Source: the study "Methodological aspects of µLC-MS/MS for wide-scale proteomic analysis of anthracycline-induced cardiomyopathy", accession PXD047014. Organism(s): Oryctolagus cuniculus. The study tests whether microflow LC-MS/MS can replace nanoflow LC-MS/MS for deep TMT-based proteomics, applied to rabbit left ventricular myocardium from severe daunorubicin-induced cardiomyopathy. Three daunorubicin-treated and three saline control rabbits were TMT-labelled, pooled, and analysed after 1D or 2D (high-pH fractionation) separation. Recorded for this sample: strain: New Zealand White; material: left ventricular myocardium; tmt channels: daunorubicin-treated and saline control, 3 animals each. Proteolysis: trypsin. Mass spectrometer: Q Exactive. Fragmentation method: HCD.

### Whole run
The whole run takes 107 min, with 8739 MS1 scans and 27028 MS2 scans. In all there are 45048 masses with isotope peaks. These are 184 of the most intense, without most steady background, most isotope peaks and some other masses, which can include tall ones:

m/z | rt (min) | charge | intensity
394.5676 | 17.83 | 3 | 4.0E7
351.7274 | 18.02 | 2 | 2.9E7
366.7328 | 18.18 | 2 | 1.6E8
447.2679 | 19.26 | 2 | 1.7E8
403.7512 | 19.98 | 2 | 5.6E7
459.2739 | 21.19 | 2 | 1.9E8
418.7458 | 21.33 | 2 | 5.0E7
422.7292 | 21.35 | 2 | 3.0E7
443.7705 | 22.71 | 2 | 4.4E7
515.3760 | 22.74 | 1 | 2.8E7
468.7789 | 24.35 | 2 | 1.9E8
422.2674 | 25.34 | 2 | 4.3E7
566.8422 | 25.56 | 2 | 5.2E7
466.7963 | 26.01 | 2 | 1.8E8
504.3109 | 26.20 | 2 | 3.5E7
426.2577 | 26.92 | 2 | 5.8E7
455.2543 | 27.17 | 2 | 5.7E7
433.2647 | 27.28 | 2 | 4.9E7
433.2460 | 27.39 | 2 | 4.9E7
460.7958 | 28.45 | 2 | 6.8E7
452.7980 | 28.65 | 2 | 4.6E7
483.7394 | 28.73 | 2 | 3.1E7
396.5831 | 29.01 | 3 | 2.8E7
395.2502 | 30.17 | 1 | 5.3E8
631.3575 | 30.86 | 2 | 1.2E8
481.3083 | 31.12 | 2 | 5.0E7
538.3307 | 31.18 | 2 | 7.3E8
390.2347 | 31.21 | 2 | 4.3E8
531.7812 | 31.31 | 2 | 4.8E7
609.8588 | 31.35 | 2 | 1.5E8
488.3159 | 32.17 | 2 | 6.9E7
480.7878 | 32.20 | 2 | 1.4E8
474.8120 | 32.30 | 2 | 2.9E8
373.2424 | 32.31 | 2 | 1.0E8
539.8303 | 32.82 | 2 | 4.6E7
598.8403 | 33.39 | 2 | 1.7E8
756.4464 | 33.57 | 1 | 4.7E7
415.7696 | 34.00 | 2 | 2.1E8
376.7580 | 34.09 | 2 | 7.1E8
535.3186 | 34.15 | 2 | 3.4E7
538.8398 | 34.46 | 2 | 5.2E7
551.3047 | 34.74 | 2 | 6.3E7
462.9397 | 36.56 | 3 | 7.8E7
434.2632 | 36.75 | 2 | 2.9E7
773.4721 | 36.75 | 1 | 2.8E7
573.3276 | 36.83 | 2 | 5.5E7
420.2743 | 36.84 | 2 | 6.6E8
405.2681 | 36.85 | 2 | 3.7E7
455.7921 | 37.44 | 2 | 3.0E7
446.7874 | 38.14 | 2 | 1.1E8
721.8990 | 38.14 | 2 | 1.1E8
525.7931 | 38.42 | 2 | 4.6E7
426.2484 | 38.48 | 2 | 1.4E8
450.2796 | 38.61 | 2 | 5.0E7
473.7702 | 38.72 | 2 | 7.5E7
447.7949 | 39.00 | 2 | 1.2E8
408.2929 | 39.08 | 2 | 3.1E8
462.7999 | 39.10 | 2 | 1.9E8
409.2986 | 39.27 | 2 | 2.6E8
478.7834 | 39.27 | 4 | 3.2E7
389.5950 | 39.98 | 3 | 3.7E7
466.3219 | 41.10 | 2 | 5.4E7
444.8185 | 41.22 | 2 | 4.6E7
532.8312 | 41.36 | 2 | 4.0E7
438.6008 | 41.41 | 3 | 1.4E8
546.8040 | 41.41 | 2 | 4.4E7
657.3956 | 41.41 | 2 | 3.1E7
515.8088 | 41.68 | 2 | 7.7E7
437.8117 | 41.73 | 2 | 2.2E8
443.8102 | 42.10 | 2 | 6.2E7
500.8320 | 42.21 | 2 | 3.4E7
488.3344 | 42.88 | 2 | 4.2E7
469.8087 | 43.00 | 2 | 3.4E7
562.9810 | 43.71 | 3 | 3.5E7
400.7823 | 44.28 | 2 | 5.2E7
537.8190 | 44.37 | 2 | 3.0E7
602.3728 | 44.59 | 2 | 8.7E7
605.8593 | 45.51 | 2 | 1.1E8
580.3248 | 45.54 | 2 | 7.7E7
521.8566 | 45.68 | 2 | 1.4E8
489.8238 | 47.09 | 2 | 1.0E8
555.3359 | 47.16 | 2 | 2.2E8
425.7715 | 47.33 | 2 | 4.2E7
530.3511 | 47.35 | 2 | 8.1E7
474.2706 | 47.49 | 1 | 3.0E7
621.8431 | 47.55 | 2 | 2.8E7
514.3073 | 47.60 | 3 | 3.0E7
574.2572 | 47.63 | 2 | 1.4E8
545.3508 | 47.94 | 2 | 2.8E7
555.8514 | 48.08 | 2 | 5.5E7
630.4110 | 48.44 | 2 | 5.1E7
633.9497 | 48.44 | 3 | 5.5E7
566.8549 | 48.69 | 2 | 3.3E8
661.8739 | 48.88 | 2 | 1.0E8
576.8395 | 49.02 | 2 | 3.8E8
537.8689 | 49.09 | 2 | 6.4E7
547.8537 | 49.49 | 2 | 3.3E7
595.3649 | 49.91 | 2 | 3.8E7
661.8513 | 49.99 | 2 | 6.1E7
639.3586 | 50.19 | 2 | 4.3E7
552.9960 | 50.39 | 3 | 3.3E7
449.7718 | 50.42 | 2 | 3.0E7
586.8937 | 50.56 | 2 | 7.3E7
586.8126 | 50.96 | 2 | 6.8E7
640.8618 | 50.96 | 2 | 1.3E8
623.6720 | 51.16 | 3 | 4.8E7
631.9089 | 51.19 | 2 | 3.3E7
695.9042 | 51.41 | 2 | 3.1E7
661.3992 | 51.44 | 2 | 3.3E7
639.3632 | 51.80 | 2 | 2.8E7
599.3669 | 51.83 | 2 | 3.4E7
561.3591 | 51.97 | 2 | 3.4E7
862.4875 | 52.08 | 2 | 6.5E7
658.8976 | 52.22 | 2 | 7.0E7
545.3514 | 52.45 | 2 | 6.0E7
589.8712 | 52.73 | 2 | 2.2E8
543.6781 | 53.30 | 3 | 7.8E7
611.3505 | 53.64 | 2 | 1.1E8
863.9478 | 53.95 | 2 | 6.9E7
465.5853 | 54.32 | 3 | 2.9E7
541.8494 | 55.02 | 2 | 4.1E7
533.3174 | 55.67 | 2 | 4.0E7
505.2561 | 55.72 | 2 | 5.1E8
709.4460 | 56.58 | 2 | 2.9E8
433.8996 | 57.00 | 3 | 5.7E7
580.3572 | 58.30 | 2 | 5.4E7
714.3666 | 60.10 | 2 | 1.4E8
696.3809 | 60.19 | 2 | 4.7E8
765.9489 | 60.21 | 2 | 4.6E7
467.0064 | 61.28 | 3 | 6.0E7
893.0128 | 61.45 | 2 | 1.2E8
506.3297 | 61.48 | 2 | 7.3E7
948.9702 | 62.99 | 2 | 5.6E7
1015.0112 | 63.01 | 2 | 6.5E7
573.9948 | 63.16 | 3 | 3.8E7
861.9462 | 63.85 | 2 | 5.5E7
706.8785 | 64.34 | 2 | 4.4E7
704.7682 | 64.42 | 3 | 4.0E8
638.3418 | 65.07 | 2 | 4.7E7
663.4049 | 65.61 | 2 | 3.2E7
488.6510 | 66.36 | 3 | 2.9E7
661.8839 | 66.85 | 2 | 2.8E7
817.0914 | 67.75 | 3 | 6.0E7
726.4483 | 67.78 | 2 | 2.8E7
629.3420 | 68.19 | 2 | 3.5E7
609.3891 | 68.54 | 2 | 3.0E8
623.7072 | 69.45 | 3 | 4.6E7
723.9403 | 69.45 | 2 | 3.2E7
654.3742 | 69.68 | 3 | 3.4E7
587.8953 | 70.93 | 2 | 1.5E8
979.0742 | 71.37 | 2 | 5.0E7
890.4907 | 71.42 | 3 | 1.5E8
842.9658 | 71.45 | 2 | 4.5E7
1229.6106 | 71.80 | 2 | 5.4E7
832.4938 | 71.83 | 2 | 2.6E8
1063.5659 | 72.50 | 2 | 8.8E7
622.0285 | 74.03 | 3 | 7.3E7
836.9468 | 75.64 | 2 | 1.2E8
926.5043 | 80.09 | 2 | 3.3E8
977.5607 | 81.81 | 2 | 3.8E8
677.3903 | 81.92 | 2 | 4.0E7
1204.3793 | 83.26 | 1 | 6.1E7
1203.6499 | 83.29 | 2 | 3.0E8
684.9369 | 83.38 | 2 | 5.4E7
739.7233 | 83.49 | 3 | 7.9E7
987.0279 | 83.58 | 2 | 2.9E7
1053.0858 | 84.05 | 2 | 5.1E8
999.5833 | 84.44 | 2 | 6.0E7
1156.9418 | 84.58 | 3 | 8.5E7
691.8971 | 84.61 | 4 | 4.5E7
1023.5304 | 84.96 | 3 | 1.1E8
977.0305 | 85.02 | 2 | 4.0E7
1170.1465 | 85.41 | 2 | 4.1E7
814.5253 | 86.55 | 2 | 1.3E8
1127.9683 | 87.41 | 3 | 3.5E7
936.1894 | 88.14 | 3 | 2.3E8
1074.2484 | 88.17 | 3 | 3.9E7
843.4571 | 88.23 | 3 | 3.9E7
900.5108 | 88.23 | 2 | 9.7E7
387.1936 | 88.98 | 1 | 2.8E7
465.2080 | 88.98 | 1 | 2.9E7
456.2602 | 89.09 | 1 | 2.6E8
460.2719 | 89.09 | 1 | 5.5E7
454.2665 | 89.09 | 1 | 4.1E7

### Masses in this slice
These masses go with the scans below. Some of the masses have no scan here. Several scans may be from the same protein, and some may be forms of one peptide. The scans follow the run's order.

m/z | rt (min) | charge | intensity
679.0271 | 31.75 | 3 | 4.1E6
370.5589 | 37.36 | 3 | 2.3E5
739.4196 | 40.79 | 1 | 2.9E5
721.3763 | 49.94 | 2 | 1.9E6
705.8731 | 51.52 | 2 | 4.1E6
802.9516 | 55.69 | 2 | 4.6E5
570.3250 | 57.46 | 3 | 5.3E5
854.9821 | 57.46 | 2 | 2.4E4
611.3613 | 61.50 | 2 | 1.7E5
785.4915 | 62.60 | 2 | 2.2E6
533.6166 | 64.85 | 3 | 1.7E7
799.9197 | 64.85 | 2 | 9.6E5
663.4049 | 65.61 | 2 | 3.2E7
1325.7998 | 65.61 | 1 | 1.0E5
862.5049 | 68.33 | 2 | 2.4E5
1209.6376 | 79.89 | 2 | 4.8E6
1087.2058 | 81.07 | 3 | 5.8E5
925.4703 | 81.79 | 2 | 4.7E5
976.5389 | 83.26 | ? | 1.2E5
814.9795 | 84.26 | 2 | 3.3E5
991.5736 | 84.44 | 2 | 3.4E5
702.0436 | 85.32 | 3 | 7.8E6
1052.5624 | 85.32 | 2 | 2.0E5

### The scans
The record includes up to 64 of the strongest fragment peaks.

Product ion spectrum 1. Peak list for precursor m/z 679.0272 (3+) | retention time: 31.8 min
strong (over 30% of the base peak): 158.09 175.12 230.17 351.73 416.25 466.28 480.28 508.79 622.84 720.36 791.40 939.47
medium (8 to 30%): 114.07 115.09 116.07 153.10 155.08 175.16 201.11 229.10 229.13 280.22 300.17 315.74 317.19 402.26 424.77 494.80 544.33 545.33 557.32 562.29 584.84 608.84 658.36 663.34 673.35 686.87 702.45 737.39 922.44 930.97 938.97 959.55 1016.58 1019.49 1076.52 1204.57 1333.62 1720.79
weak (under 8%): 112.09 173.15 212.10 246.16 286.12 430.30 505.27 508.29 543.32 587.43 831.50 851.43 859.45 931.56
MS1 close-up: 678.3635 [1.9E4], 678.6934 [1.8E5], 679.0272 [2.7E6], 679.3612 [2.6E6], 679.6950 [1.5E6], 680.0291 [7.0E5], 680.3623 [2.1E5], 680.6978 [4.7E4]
Matched peaks: 112.09 (imm. R-17) | 158.09 (y_1-17) | 175.12 (y_1) | 230.17 (intact tag) | 480.28 (b_4(2+)) | 508.79 (b_5(2+)) | 587.43 (b_1) | 930.97 (b_12(2+)) | 931.56 (a_4) | 959.55 (b_4) | 1016.58 (b_5)
Best hit: (+229.16)-K(+229.16)ENEGIDVPDC(+45.99)RR
Confidence: 0.25
Also possible: n/a
Protein: Protein Mdm4 (MDM4, G1SCE0), if the peptide is right

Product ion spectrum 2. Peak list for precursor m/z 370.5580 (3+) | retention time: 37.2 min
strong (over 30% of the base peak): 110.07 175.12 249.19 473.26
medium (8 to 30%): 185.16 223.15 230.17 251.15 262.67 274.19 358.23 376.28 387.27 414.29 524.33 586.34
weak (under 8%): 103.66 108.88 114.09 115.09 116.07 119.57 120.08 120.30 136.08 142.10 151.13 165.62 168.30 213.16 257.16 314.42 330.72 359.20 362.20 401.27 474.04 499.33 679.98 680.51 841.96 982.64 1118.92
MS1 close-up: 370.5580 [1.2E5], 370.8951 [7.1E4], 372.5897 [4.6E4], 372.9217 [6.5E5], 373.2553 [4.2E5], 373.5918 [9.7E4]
Matched peaks: 110.07 (imm. H) | 175.12 (y_1) | 185.16 (LV-28 internal) | 213.16 (LV internal) | 223.15 (LH-28 internal) | 230.17 (intact tag) | 251.15 (LH internal) | 257.16 (y_2-17) | 262.67 (y_4(2+)) | 274.19 (y_2) | 358.23 (b_1) | 362.20 (b_4(2+)) | 387.27 (y_3) | 473.26 (b_2) | 524.33 (y_4) | 586.34 (b_3)
Best hit: (+229.16)-QDLHLVR
Confidence: 0.98
Also possible: n/a
Protein: m7GpppX diphosphatase (U3KMH8)

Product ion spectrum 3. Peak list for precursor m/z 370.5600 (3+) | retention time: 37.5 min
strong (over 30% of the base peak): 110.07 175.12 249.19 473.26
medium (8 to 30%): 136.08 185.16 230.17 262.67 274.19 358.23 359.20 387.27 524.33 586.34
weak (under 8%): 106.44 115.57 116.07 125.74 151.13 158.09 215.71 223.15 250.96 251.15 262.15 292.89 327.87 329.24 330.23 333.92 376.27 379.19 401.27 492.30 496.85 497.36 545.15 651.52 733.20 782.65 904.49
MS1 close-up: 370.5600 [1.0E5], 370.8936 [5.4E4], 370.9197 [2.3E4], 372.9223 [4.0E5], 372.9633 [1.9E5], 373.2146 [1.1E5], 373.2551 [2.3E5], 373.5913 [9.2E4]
The same precursor as scan 2 and at about the same time. Recurring here: scan 2's b_1, b_2, b_3, y_1, y_2, y_3, y_4 and y_4(2+).
Matched peaks: 110.07 (imm. H) | 158.09 (y_1-17) | 175.12 (y_1) | 223.15 (LH-28 internal) | 230.17 (intact tag) | 251.15 (LH internal) | 262.67 (y_4(2+)) | 274.19 (y_2) | 330.23 (a_1) | 358.23 (b_1) | 387.27 (y_3) | 473.26 (b_2) | 524.33 (y_4) | 586.34 (b_3)
Best hit: (+229.16)-QDLHLVR
Confidence: 0.98
Also possible: n/a
Protein: m7GpppX diphosphatase (U3KMH8)

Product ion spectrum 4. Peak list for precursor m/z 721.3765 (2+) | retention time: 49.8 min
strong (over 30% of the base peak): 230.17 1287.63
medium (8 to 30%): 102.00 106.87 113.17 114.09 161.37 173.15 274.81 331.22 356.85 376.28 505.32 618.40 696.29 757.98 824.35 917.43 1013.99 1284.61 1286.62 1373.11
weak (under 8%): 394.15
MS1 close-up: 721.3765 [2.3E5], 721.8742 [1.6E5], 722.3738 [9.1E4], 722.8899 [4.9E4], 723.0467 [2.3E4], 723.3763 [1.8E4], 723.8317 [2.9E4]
Matched peaks: 230.17 (intact tag) | 331.22 (b_1) | 376.28 (y_1) | 505.32 (y_2) | 618.40 (y_3) | 696.29 (b_4) | 824.35 (b_5)
Best hit: (+229.16)-TSC(+45.99)EQLEK(+229.16)
Confidence: 0.99
Also possible: n/a
Protein: Angiotensinogen (AGT, G1SDD6)

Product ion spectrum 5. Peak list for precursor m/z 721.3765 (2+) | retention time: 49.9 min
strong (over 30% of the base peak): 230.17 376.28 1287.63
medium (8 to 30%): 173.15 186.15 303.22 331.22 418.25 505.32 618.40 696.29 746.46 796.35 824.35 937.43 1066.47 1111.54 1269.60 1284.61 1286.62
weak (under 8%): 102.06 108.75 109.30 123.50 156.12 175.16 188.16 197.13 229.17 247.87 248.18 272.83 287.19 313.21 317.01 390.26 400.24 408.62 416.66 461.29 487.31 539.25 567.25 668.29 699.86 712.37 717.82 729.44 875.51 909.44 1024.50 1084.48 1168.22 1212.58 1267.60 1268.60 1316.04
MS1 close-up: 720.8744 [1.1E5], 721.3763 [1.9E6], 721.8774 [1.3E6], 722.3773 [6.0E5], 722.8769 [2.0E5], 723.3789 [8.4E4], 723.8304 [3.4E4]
The same precursor as scan 4 and at about the same time. Shared peaks include that scan's b_1, b_4, b_5, y_1, y_2 and y_3.
Matched peaks: 102.06 (imm. E) | 230.17 (intact tag) | 303.22 (a_1) | 331.22 (b_1) | 376.28 (y_1) | 390.26 (a_2) | 400.24 (b_2-18) | 418.25 (b_2) | 487.31 (y_2-18) | 505.32 (y_2) | 539.25 (a_3) | 567.25 (b_3) | 618.40 (y_3) | 668.29 (a_4) | 696.29 (b_4) | 712.37 (prec-18(2+)) | 729.44 (y_4-17) | 746.46 (y_4) | 796.35 (a_5) | 824.35 (b_5) | 875.51 (y_5) | 909.44 (a_6) | 937.43 (b_6) | 1024.50 (y_6) | 1066.47 (b_7) | 1111.54 (y_7)
Best hit: (+229.16)-TSC(+45.99)EQLEK(+229.16)
Confidence: 0.99
Also possible: n/a
Protein: Angiotensinogen (AGT, G1SDD6)

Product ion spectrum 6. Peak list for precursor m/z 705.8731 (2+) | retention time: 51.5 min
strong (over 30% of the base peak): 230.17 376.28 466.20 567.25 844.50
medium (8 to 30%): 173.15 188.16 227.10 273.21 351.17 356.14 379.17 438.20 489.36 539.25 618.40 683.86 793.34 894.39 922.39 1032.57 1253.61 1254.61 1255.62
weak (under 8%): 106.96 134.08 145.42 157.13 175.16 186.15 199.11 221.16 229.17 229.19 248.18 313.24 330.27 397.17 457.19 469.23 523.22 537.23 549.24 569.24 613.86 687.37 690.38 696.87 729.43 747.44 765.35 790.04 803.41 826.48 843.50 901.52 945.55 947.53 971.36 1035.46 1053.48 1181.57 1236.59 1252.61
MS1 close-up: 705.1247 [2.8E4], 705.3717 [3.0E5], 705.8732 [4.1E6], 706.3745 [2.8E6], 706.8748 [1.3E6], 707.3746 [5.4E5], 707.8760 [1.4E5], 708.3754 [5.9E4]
Matched peaks: 199.11 (TP internal) | 227.10 (PE internal) | 230.17 (intact tag) | 351.17 (a_1) | 356.14 (PEE internal) | 376.28 (y_1) | 379.17 (b_1) | 438.20 (a_2) | 457.19 (TPEE internal) | 466.20 (b_2) | 469.23 (PEEI internal) | 489.36 (y_2) | 539.25 (a_3) | 549.24 (b_3-18) | 567.25 (b_3) | 618.40 (y_3) | 696.87 (prec-18(2+)) | 729.43 (y_4-18) | 747.44 (y_4) | 765.35 (a_5) | 793.34 (b_5) | 826.48 (y_5-18) | 844.50 (y_5) | 894.39 (a_6) | 922.39 (b_6) | 945.55 (y_6) | 1032.57 (y_7) | 1035.46 (b_7)
Best hit: (+229.16)-C(+45.99)STPEEIK(+229.16)
Confidence: 0.99
Also possible: n/a
Protein: ADF-H domain-containing protein (DSTN, G1TMV1)

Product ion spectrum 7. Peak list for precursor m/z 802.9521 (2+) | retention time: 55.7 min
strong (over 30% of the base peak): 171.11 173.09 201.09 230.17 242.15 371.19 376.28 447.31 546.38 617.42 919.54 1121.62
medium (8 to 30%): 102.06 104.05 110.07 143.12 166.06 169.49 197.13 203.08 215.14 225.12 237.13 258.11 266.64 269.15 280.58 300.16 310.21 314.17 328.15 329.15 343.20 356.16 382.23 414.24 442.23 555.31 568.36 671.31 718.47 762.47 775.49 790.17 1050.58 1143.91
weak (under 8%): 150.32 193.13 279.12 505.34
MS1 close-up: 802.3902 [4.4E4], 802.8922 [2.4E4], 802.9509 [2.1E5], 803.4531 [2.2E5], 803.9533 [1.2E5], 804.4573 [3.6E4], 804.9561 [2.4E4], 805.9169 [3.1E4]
Matched peaks: 102.06 (imm. E) | 104.05 (imm. M) | 143.12 (IG-28 internal) | 171.11 (IG internal) | 173.09 (a_2) | 201.09 (b_2) | 203.08 (AM internal) | 230.17 (intact tag) | 242.15 (GIA internal) | 300.16 (EIG internal) | 314.17 (b_3) | 343.20 (a_4) | 371.19 (b_4) | 376.28 (y_1) | 447.31 (y_2) | 546.38 (y_3) | 555.31 (b_6) | 617.42 (y_4) | 718.47 (y_5) | 775.49 (y_6) | 919.54 (y_8) | 1050.58 (y_9) | 1121.62 (y_10)
Best hit: AEIGIAMGSGTAVAK(+229.16)
Confidence: 0.99
Also possible: n/a
Protein: Sarcoplasmic/endoplasmic reticulum calcium ATPase 2 (ATP2A2, P20647) (or a close relative)

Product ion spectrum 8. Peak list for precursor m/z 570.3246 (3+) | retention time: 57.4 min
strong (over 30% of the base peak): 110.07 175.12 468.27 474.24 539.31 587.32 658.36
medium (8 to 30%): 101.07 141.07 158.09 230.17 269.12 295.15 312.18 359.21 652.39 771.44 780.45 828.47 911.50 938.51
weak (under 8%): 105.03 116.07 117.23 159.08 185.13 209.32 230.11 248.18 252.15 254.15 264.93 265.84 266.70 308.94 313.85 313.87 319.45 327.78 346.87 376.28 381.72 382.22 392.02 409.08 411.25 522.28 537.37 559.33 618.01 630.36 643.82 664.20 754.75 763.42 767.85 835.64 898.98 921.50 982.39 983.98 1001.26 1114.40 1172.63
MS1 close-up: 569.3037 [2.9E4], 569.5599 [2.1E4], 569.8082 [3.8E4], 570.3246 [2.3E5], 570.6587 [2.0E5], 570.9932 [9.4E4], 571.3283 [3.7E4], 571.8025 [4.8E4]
Matched peaks: 101.07 (imm. Q) | 110.07 (imm. H) | 141.07 (GT-18 internal) | 158.09 (y_1-17) | 159.08 (GT internal) | 175.12 (y_1) | 185.13 (LA internal) | 230.11 (TQ internal) | 230.17 (intact tag) | 295.15 (y_2-17) | 312.18 (y_2) | 359.21 (b_1) | 382.22 (y_7-17(2+)) | 411.25 (y_3) | 468.27 (y_4) | 474.24 (b_2) | 522.28 (y_5-17) | 539.31 (y_5) | 559.33 (a_3) | 587.32 (b_3) | 630.36 (a_4) | 652.39 (y_6) | 658.36 (b_4) | 763.42 (y_7-17) | 771.44 (b_5) | 780.45 (y_7) | 828.47 (b_6) | 911.50 (b_7-18) | 938.51 (y_9)
Best hit: (+229.16)-EDLALGTQLAGVHR
Confidence: 0.99
Also possible: n/a
Protein: Formin homology 2 domain containing 3 (FHOD3, G1SDW2)

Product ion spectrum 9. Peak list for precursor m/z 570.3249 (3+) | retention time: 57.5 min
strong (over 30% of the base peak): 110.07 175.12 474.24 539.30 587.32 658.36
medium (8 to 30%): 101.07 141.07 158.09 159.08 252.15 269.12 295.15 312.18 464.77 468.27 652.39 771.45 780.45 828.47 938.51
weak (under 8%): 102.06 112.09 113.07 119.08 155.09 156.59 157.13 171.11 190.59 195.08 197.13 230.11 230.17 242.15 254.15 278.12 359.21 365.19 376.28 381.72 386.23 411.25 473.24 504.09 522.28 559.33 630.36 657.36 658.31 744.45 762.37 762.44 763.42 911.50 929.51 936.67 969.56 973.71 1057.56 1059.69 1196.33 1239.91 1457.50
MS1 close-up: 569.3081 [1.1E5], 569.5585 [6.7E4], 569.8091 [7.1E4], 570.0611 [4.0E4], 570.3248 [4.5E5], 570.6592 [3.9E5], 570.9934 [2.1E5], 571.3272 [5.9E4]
Same precursor as scan 8 and at about the same time. The peaks in common include scan 8's y_1, y_2, y_3, y_4, y_5, y_6, y_7 and y_9.
Matched peaks: 101.07 (imm. Q) | 102.06 (imm. E) | 110.07 (imm. H) | 112.09 (imm. R-17) | 141.07 (GT-18 internal) | 156.59 (y_2(2+)) | 158.09 (y_1-17) | 159.08 (GT internal) | 171.11 (LG internal) | 175.12 (y_1) | 230.11 (TQ internal) | 230.17 (intact tag) | 242.15 (QL internal) | 295.15 (y_2-17) | 312.18 (y_2) | 359.21 (b_1) | 365.19 (AGVH internal) | 411.25 (y_3) | 468.27 (y_4) | 474.24 (b_2) | 522.28 (y_5-17) | 539.30 (y_5) | 559.33 (a_3) | 587.32 (b_3) | 630.36 (a_4) | 652.39 (y_6) | 658.36 (b_4) | 763.42 (y_7-17) | 771.45 (b_5) | 780.45 (y_7) | 828.47 (b_6) | 911.50 (b_7-18) | 929.51 (b_7) | 938.51 (y_9)
Best hit: (+229.16)-EDLALGTQLAGVHR
Confidence: 0.99
Also possible: n/a
Protein: Formin homology 2 domain containing 3 (FHOD3, G1SDW2)

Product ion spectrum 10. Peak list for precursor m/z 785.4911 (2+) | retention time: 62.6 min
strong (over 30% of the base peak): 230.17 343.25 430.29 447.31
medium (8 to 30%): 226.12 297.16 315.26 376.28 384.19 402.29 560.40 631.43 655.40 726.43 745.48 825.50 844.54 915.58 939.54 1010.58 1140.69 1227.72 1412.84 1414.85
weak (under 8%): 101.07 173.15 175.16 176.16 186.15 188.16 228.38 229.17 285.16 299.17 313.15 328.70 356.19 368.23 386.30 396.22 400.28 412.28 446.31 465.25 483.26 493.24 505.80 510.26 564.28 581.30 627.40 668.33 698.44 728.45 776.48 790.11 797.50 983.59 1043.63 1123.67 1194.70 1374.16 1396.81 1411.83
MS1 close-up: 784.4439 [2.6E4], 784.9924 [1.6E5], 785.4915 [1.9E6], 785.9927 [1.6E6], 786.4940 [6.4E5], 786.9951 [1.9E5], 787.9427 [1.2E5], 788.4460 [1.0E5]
Matched peaks: 101.07 (imm. Q) | 226.12 (PQ internal) | 230.17 (intact tag) | 285.16 (AVN internal) | 297.16 (PQA internal) | 299.17 (QAV internal) | 313.15 (SPQ internal) | 315.26 (a_1) | 343.25 (b_1) | 356.19 (AVNA internal) | 376.28 (y_1) | 384.19 (SPQA internal) | 396.22 (PQAV internal) | 402.29 (a_2) | 412.28 (b_2-18) | 430.29 (b_2) | 447.31 (y_2) | 510.26 (PQAVN internal) | 560.40 (y_3) | 581.30 (PQAVNA internal) | 627.40 (a_4) | 631.43 (y_4) | 655.40 (b_4) | 698.44 (a_5) | 726.43 (b_5) | 728.45 (y_5-17) | 745.48 (y_5) | 776.48 (prec-18(2+)) | 797.50 (a_6) | 825.50 (b_6) | 844.54 (y_6) | 915.58 (y_7) | 939.54 (b_7) | 1010.58 (b_8) | 1043.63 (y_8) | 1123.67 (b_9) | 1140.69 (y_9) | 1194.70 (b_10) | 1227.72 (y_10)
Best hit: (+229.16)-LSPQAVNAIAK(+229.16)
Confidence: 0.99
Also possible: n/a
Protein: EF-hand domain-containing protein (SRI, G1T9I4)

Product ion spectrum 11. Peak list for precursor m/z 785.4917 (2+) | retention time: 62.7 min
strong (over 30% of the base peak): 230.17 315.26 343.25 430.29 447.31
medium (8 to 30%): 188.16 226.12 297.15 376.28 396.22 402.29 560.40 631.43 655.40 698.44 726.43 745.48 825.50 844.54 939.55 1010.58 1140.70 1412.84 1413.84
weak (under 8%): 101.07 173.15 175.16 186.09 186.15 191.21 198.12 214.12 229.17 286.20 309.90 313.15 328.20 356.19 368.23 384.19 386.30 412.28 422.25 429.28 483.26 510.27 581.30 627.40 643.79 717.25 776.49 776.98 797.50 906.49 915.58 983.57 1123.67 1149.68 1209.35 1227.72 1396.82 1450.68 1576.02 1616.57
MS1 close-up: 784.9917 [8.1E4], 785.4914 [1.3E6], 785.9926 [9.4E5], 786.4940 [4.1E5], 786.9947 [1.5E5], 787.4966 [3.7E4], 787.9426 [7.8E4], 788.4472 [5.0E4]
Same precursor as scan 10 and at about the same time. Recurring here: scan 10's y_2, y_3, y_4, y_5, y_6, y_7, y_9 and y_10.
Matched peaks: 101.07 (imm. Q) | 186.09 (NA internal) | 198.12 (PQ-28 internal) | 214.12 (VN internal) | 226.12 (PQ internal) | 230.17 (intact tag) | 297.15 (PQA internal) | 313.15 (SPQ internal) | 315.26 (a_1) | 343.25 (b_1) | 356.19 (AVNA internal) | 376.28 (y_1) | 384.19 (SPQA internal) | 396.22 (PQAV internal) | 402.29 (a_2) | 412.28 (b_2-18) | 430.29 (b_2) | 447.31 (y_2) | 510.27 (PQAVN internal) | 560.40 (y_3) | 581.30 (PQAVNA internal) | 627.40 (a_4) | 631.43 (y_4) | 655.40 (b_4) | 698.44 (a_5) | 726.43 (b_5) | 745.48 (y_5) | 776.49 (prec-18(2+)) | 776.98 (prec-17(2+)) | 797.50 (a_6) | 825.50 (b_6) | 844.54 (y_6) | 915.58 (y_7) | 939.55 (b_7) | 1010.58 (b_8) | 1123.67 (b_9) | 1140.70 (y_9) | 1227.72 (y_10)
Best hit: (+229.16)-LSPQAVNAIAK(+229.16)
Confidence: 0.99
Also possible: n/a
Protein: EF-hand domain-containing protein (SRI, G1T9I4)

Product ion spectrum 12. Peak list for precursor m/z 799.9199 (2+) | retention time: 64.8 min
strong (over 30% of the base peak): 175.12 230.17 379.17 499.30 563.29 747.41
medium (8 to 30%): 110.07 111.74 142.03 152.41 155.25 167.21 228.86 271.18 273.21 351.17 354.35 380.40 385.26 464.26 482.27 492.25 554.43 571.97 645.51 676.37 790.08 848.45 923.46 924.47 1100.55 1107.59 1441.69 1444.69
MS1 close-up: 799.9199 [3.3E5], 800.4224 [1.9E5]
Matched peaks: 110.07 (imm. H) | 175.12 (y_1) | 230.17 (intact tag) | 271.18 (y_2-17) | 351.17 (a_1) | 379.17 (b_1) | 385.26 (y_3) | 464.26 (a_2) | 482.27 (y_4-17) | 492.25 (b_2) | 499.30 (y_4) | 563.29 (b_3) | 676.37 (b_4) | 747.41 (b_5) | 848.45 (b_6) | 923.46 (y_8) | 1100.55 (b_8) | 1107.59 (y_10)
Best hit: (+229.16)-C(+45.99)LALATHDNPLR
Confidence: 0.99
Also possible: n/a
Protein: Sarcoplasmic/endoplasmic reticulum calcium ATPase 2 (ATP2A2, P20647)

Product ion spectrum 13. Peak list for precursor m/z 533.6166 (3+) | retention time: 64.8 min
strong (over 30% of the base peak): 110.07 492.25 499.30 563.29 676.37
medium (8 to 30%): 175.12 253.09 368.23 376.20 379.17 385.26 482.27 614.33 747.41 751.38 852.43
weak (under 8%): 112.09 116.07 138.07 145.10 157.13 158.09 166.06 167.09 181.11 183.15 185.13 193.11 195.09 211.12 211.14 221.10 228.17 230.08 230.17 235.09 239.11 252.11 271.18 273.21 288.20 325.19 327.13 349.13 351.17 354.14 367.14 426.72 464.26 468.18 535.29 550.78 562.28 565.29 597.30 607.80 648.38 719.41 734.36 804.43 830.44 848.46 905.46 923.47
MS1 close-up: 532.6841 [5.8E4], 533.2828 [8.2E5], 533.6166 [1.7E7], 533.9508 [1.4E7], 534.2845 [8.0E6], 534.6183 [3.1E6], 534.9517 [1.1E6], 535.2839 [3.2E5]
Same neutral mass as scan 12, at another charge and at about the same time. The peaks in common include scan 12's b_3, b_4, b_5, b_6, y_1, y_3, y_4 and y_8.
Matched peaks: 110.07 (imm. H) | 112.09 (imm. R-17) | 157.13 (LA-28 internal) | 158.09 (y_1-17) | 175.12 (y_1) | 183.15 (PL-28 internal) | 185.13 (LA internal) | 211.12 (TH-28 internal) | 211.14 (PL internal) | 221.10 (TH-18 internal) | 230.08 (DN internal) | 230.17 (intact tag) | 239.11 (TH internal) | 253.09 (HD internal) | 271.18 (y_2-17) | 288.20 (y_2) | 325.19 (NPL internal) | 327.13 (DNP internal) | 351.17 (a_1) | 354.14 (THD internal) | 367.14 (HDN internal) | 368.23 (y_3-17) | 376.20 (y_6(2+)) | 379.17 (b_1) | 385.26 (y_3) | 426.72 (y_7(2+)) | 464.26 (a_2) | 468.18 (THDN internal) | 482.27 (y_4-17) | 492.25 (b_2) | 499.30 (y_4) | 535.29 (a_3) | 550.78 (b_8(2+)) | 563.29 (b_3) | 597.30 (y_5-17) | 607.80 (b_9(2+)) | 614.33 (y_5) | 648.38 (a_4) | 676.37 (b_4) | 719.41 (a_5) | 734.36 (y_6-17) | 747.41 (b_5) | 751.38 (y_6) | 830.44 (b_6-18) | 848.46 (b_6) | 852.43 (y_7) | 905.46 (y_8-18) | 923.47 (y_8)
Best hit: (+229.16)-C(+45.99)LALATHDNPLR
Confidence: 0.99
Also possible: n/a
Protein: Sarcoplasmic/endoplasmic reticulum calcium ATPase 2 (ATP2A2, P20647)

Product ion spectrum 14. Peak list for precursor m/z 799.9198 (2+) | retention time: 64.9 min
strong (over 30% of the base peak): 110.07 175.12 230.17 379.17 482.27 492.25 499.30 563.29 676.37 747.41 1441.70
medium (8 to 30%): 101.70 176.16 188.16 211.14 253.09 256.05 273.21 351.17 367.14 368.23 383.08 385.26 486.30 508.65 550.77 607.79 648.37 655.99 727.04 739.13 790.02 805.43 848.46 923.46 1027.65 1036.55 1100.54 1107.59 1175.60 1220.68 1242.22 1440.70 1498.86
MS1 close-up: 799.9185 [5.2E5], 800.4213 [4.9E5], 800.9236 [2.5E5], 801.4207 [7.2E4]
The same precursor as scan 12 and at about the same time. Shared peaks include scan 12's b_5, b_6, b_8, y_1, y_3, y_4, y_8 and y_10.
Matched peaks: 110.07 (imm. H) | 175.12 (y_1) | 211.14 (PL internal) | 230.17 (intact tag) | 253.09 (HD internal) | 351.17 (a_1) | 367.14 (HDN internal) | 368.23 (y_3-17) | 379.17 (b_1) | 385.26 (y_3) | 482.27 (y_4-17) | 492.25 (b_2) | 499.30 (y_4) | 550.77 (b_8(2+)) | 563.29 (b_3) | 607.79 (b_9(2+)) | 648.37 (a_4) | 676.37 (b_4) | 747.41 (b_5) | 848.46 (b_6) | 923.46 (y_8) | 1036.55 (y_9) | 1100.54 (b_8) | 1107.59 (y_10) | 1220.68 (y_11)
Best hit: (+229.16)-C(+45.99)LALATHDNPLR
Confidence: 0.99
Also possible: n/a
Protein: Sarcoplasmic/endoplasmic reticulum calcium ATPase 2 (ATP2A2, P20647)

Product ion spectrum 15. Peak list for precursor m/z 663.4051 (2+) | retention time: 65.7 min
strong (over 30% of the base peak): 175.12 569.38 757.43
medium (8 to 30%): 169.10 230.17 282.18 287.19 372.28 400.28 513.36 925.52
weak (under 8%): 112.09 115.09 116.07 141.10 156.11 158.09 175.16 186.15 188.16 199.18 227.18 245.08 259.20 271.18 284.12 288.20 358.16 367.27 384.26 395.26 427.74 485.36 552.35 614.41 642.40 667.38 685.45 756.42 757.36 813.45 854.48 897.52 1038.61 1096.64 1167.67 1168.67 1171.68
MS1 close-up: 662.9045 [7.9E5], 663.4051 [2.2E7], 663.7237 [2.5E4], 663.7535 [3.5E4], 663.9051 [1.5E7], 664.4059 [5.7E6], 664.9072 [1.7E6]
Matched peaks: 112.09 (imm. R-17) | 141.10 (PA-28 internal) | 158.09 (y_1-17) | 169.10 (PA internal) | 175.12 (y_1) | 199.18 (LI-28 internal) | 227.18 (LI internal) | 230.17 (intact tag) | 245.08 (ED internal) | 259.20 (a_1) | 271.18 (y_2-17) | 282.18 (PAL internal) | 284.12 (DPA internal) | 287.19 (b_1) | 288.20 (y_2) | 358.16 (IED internal) | 372.28 (a_2) | 384.26 (y_3-17) | 395.26 (PALI internal) | 400.28 (b_2) | 485.36 (a_3) | 513.36 (b_3) | 552.35 (y_5-17) | 569.38 (y_5) | 614.41 (a_4) | 642.40 (b_4) | 667.38 (y_6-17) | 757.43 (b_5) | 813.45 (y_7) | 854.48 (b_6) | 897.52 (a_7) | 925.52 (b_7) | 1038.61 (b_8)
Best hit: (+229.16)-GLIEDPALIR
Confidence: 0.99
Also possible: n/a
Protein: NADH dehydrogenase [ubiquinone] 1 beta subcomplex subunit 4 (NDUFB4, U3KMY5)

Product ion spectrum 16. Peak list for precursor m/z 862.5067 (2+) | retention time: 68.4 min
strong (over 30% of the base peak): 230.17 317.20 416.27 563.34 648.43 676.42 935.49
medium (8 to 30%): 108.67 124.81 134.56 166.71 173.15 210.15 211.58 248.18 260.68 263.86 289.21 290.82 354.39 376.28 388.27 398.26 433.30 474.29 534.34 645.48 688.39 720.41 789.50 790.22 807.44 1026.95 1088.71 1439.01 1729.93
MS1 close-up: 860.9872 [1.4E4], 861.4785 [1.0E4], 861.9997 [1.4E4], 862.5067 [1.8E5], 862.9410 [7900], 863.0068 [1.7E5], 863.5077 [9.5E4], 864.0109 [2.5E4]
Matched peaks: 230.17 (intact tag) | 289.21 (a_1) | 317.20 (b_1) | 376.28 (y_1) | 388.27 (a_2) | 416.27 (b_2) | 433.30 (y_2) | 534.34 (y_3) | 563.34 (b_3) | 648.43 (a_4) | 676.42 (b_4) | 720.41 (y_5) | 789.50 (b_5) | 807.44 (y_6) | 935.49 (y_8)
Best hit: (+229.16)-SVFILGASGETGK(+229.16)
Confidence: 0.99
Also possible: n/a
Protein: Protein HTATIP2 (HTATIP2, G1SDZ5)

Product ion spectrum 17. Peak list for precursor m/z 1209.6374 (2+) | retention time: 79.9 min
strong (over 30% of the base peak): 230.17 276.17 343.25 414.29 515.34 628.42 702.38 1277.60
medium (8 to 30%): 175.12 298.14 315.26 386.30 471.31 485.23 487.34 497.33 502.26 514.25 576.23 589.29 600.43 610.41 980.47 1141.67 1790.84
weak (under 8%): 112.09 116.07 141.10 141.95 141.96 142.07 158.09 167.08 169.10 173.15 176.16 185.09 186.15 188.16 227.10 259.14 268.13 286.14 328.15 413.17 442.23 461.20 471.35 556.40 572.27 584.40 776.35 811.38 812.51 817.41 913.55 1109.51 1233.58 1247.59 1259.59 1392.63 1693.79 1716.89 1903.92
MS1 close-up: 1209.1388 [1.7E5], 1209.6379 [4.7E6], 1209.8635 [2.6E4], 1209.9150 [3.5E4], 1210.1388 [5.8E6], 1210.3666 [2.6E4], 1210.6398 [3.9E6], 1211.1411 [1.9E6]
Matched peaks: 112.09 (imm. R-17) | 141.10 (PA-28 internal) | 158.09 (y_1-17) | 167.08 (PS-18 internal) | 169.10 (PA internal) | 175.12 (y_1) | 185.09 (PS internal) | 227.10 (PE internal) | 230.17 (intact tag) | 259.14 (y_2-17) | 268.13 (PST-18 internal) | 276.17 (y_2) | 286.14 (PST internal) | 298.14 (PAE internal) | 315.26 (a_1) | 328.15 (PET internal) | 343.25 (b_1) | 386.30 (a_2) | 413.17 (DPAE internal) | 414.29 (b_2) | 461.20 (PAEY internal) | 485.23 (y_4-17) | 487.34 (a_3) | 497.33 (b_3-18) | 502.26 (y_4) | 514.25 (PSTLD internal) | 515.34 (b_3) | 572.27 (y_5-17) | 576.23 (PAEYD internal) | 589.29 (y_5) | 600.43 (a_4) | 610.41 (b_4-18) | 628.42 (b_4) | 702.38 (y_6) | 812.51 (b_6) | 817.41 (y_7) | 913.55 (b_7) | 980.47 (y_8) | 1109.51 (y_9) | 1141.67 (b_9) | 1259.59 (y_11-18) | 1277.60 (y_11) | 1392.63 (y_12) | 1693.79 (y_15) | 1716.89 (b_14) | 1790.84 (y_16) | 1903.92 (y_17)
Best hit: (+229.16)-LATLPSTLDPAEYDISPETR
Confidence: 0.99
Also possible: n/a
Protein: NADH dehydrogenase [ubiquinone] 1 beta subcomplex subunit 4 (NDUFB4, U3KMY5)

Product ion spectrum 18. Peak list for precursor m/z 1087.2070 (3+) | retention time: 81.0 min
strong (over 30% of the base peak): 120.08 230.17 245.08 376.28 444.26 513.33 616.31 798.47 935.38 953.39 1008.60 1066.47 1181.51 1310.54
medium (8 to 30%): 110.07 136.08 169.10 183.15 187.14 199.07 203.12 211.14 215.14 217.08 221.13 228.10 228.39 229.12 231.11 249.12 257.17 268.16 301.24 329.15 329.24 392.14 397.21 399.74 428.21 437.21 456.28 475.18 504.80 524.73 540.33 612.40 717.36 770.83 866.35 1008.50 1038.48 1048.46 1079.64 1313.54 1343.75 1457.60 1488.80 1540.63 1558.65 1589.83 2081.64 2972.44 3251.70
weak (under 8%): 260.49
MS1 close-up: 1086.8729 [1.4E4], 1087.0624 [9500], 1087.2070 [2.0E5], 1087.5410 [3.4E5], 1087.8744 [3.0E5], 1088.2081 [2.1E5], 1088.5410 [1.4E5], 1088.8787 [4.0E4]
Matched peaks: 110.07 (imm. H) | 120.08 (imm. F) | 136.08 (imm. Y) | 169.10 (AP internal) | 183.15 (PI-28 internal) | 187.14 (TI-28 internal) | 199.07 (DT-18 internal) | 211.14 (PI internal) | 215.14 (TI internal) | 217.08 (DT internal) | 221.13 (FT-28 internal) | 229.12 (LN(+0.98) internal) | 230.17 (intact tag) | 231.11 (FT-18 internal) | 245.08 (N(+0.98)E internal) | 249.12 (FT internal) | 257.17 (y_2(2+)) | 268.16 (PIG internal) | 301.24 (a_1) | 329.24 (b_1) | 376.28 (y_1) | 392.14 (N(+0.98)EF internal) | 397.21 (PIGE internal) | 399.74 (y_5(2+)) | 444.26 (b_2) | 456.28 (y_6(2+)) | 504.80 (y_7(2+)) | 513.33 (y_2) | 540.33 (y_8(2+)) | 612.40 (y_3) | 616.31 (b_4) | 717.36 (b_5) | 798.47 (y_5) | 866.35 (b_6) | 935.38 (b_7-18) | 953.39 (b_7) | 1008.60 (y_7) | 1038.48 (a_8) | 1048.46 (b_8-18) | 1066.47 (b_8) | 1079.64 (y_8) | 1181.51 (b_9) | 1310.54 (b_10) | 1343.75 (y_10) | 1457.60 (b_11) | 1540.63 (b_12-18) | 1558.65 (b_12)
Best hit: (+229.16)-VDGDTC(+45.99)SLN(+0.98)EFTITGSTYAPIGEVHK(+229.16)
Confidence: 0.99
Also possible: n/a
Protein: Sarcoplasmic/endoplasmic reticulum calcium ATPase 2 (ATP2A2, P20647)

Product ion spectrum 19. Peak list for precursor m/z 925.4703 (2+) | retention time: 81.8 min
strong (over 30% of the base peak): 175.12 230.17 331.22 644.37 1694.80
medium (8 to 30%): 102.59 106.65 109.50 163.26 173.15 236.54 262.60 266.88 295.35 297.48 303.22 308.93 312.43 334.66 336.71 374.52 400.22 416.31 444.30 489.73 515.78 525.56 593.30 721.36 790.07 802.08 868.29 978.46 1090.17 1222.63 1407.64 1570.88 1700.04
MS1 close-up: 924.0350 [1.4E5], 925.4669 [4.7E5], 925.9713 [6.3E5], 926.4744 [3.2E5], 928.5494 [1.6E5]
Matched peaks: 175.12 (y_1) | 230.17 (intact tag) | 303.22 (a_1) | 331.22 (b_1) | 400.22 (y_3-17) | 416.31 (a_2) | 444.30 (b_2) | 593.30 (b_3) | 644.37 (y_5) | 721.36 (b_4) | 978.46 (b_6)
Best hit: (+229.16)-TLC(+45.99)QQELDQVLER
Confidence: 0.90
Also possible: n/a
Protein: IGFBP N-terminal domain-containing protein (A0A5F9CLX8)

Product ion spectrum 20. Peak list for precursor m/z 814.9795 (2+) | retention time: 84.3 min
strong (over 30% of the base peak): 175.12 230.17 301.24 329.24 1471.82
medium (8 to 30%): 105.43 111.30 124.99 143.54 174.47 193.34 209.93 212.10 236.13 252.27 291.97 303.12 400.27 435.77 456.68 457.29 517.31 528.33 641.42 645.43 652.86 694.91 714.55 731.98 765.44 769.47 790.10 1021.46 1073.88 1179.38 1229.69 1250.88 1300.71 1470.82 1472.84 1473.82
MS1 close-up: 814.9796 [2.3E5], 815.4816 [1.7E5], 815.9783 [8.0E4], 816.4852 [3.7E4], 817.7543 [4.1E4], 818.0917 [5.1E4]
Matched peaks: 175.12 (y_1) | 230.17 (intact tag) | 301.24 (a_1) | 329.24 (b_1) | 400.27 (b_2) | 457.29 (b_3) | 517.31 (y_5) | 528.33 (b_4) | 641.42 (b_5) | 769.47 (b_6) | 1229.69 (y_12) | 1300.71 (y_13)
Best hit: (+229.16)-VAGALQTIESALAR
Confidence: 0.99
Also possible: n/a
Protein: FAD synthase (FLAD1, G1TWC9)

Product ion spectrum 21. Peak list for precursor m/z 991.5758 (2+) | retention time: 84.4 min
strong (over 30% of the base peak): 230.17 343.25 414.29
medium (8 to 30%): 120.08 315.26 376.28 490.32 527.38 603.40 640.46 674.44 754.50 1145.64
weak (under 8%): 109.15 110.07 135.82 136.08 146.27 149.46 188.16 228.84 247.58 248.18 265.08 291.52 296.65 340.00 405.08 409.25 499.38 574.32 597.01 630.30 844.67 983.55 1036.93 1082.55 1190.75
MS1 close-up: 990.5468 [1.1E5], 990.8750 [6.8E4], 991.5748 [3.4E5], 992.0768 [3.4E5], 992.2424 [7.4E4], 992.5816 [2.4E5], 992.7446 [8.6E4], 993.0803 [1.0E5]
Matched peaks: 120.08 (imm. F) | 136.08 (imm. Y) | 230.17 (intact tag) | 315.26 (a_1) | 343.25 (b_1) | 376.28 (y_1) | 414.29 (b_2) | 490.32 (y_2) | 499.38 (a_3) | 527.38 (b_3) | 603.40 (y_3) | 640.46 (b_4) | 674.44 (y_4) | 754.50 (b_5) | 1145.64 (b_8)
Best hit: (+229.16)-IAILNFDEYALNK(+229.16)
Confidence: 0.99
Also possible: n/a
Protein: Formin homology 2 domain containing 3 (FHOD3, G1SDW2)

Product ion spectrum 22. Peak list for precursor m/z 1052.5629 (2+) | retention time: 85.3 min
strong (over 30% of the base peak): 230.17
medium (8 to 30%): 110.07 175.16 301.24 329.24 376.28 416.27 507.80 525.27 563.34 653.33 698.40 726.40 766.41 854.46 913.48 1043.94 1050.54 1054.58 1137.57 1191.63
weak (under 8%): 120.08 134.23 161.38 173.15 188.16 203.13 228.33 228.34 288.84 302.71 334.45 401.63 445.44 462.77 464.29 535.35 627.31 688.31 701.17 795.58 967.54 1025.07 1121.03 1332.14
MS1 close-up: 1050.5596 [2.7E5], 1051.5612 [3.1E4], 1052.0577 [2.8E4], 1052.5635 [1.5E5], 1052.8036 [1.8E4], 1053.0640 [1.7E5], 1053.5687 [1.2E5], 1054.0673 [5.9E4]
Matched peaks: 110.07 (imm. H) | 120.08 (imm. F) | 230.17 (intact tag) | 301.24 (a_1) | 329.24 (b_1) | 376.28 (y_1) | 416.27 (b_2) | 525.27 (y_2) | 535.35 (a_3) | 563.34 (b_3) | 653.33 (y_3) | 698.40 (a_4) | 726.40 (b_4) | 766.41 (y_4) | 854.46 (b_5) | 913.48 (y_5) | 967.54 (b_6) | 1050.54 (y_6) | 1054.58 (b_7) | 1137.57 (y_7) | 1191.63 (b_8)
Best hit: (+229.16)-VSFYQLSHFLQC(+45.99)K(+229.16)
Confidence: 0.99
Also possible: n/a
Protein: Sarcoplasmic/endoplasmic reticulum calcium ATPase 2 (ATP2A2, P20647)

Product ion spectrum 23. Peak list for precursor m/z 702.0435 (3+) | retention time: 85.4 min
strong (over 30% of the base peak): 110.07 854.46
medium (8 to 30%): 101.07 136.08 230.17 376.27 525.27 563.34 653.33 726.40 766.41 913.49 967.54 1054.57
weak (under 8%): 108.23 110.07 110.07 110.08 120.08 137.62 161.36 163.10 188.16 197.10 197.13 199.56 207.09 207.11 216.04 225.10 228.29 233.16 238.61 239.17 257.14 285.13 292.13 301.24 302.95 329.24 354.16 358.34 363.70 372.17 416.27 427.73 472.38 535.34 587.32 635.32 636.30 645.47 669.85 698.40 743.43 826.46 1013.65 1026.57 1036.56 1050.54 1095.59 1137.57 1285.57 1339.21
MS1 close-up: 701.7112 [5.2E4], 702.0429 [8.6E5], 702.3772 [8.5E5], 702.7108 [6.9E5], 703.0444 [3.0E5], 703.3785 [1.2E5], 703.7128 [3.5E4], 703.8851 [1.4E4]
The same neutral mass as scan 22, at another charge and at about the same time. Recurring here: scan 22's b_7, y_1, y_2, y_3, y_4, y_5, y_6 and y_7.
Matched peaks: 101.07 (imm. Q) | 110.07 (imm. H) | 120.08 (imm. F) | 136.08 (imm. Y) | 197.10 (SH-28 internal) | 207.09 (SH-18 internal) | 225.10 (SH internal) | 230.17 (intact tag) | 257.14 (HF-28 internal) | 285.13 (HF internal) | 292.13 (YQ internal) | 301.24 (a_1) | 329.24 (b_1) | 354.16 (SHF-18 internal) | 372.17 (SHF internal) | 376.27 (y_1) | 416.27 (b_2) | 525.27 (y_2) | 535.34 (a_3) | 563.34 (b_3) | 587.32 (b_8-18(2+)) | 635.32 (y_3-18) | 636.30 (y_3-17) | 653.33 (y_3) | 669.85 (b_9(2+)) | 698.40 (a_4) | 726.40 (b_4) | 766.41 (y_4) | 826.46 (a_5) | 854.46 (b_5) | 913.49 (y_5) | 967.54 (b_6) | 1026.57 (a_7) | 1036.56 (b_7-18) | 1050.54 (y_6) | 1054.57 (b_7) | 1137.57 (y_7)
Best hit: (+229.16)-VSFYQLSHFLQC(+45.99)K(+229.16)
Confidence: 0.99
Also possible: n/a
Protein: Sarcoplasmic/endoplasmic reticulum calcium ATPase 2 (ATP2A2, P20647)

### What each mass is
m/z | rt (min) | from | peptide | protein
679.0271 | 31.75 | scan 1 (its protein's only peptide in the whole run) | (+229.16)-K(+229.16)ENEGIDVPDC(+45.99)RR (only a guess) | MDM4, if the peptide is right (rests on one peptide)
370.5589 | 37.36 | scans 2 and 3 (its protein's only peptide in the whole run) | (+229.16)-QDLHLVR | m7GpppX diphosphatase (U3KMH8) (rests on one peptide)
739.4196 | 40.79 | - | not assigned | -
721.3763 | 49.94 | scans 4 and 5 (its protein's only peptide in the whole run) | (+229.16)-TSC(+45.99)EQLEK(+229.16) | AGT (rests on one peptide)
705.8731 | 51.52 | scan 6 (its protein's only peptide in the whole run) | (+229.16)-C(+45.99)STPEEIK(+229.16) | DSTN (rests on one peptide)
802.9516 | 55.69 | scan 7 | AEIGIAMGSGTAVAK(+229.16) | ATP2A2 (or a close relative)
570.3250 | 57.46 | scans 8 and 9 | (+229.16)-EDLALGTQLAGVHR | FHOD3
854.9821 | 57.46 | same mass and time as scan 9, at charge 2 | (+229.16)-EDLALGTQLAGVHR | FHOD3
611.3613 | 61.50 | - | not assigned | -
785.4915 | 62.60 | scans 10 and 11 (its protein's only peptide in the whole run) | (+229.16)-LSPQAVNAIAK(+229.16) | SRI (rests on one peptide)
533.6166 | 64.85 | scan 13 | (+229.16)-C(+45.99)LALATHDNPLR | ATP2A2
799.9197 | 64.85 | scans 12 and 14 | (+229.16)-C(+45.99)LALATHDNPLR | ATP2A2
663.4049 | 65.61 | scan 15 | (+229.16)-GLIEDPALIR | NDUFB4
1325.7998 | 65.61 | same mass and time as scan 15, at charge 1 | (+229.16)-GLIEDPALIR | NDUFB4
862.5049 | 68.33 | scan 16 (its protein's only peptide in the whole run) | (+229.16)-SVFILGASGETGK(+229.16) | HTATIP2 (rests on one peptide)
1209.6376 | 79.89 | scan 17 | (+229.16)-LATLPSTLDPAEYDISPETR | NDUFB4
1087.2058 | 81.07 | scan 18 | (+229.16)-VDGDTC(+45.99)SLN(+0.98)EFTITGSTYAPIGEVHK(+229.16) | ATP2A2
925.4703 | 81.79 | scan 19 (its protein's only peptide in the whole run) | (+229.16)-TLC(+45.99)QQELDQVLER | IGFBP N-terminal domain-containing protein (A0A5F9CLX8) (rests on one peptide)
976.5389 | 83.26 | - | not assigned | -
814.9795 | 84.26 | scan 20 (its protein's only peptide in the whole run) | (+229.16)-VAGALQTIESALAR | FLAD1 (rests on one peptide)
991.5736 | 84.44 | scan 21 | (+229.16)-IAILNFDEYALNK(+229.16) | FHOD3
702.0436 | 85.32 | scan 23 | (+229.16)-VSFYQLSHFLQC(+45.99)K(+229.16) | ATP2A2
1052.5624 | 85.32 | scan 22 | (+229.16)-VSFYQLSHFLQC(+45.99)K(+229.16) | ATP2A2

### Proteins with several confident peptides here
- Scans 7, 12, 13, 14, 18, 22 and 23: 4 peptides of Sarcoplasmic/endoplasmic reticulum calcium ATPase 2 (ATP2A2, P20647). These scans cover residues 372-397, 560-571, 713-727 and 864-876 of its 1042 residues. 1 of the peptides could also come from a close relative.
- Scans 8, 9 and 21: 2 peptides of Formin homology 2 domain containing 3 (FHOD3, G1SDW2). These scans cover residues 35-48 and 1158-1170 of its 1602 residues.
- Scans 15 and 17: 2 peptides of NADH dehydrogenase [ubiquinone] 1 beta subcomplex subunit 4 (NDUFB4, U3KMY5). These scans cover residues 11-30 and 58-67 of its 153 residues.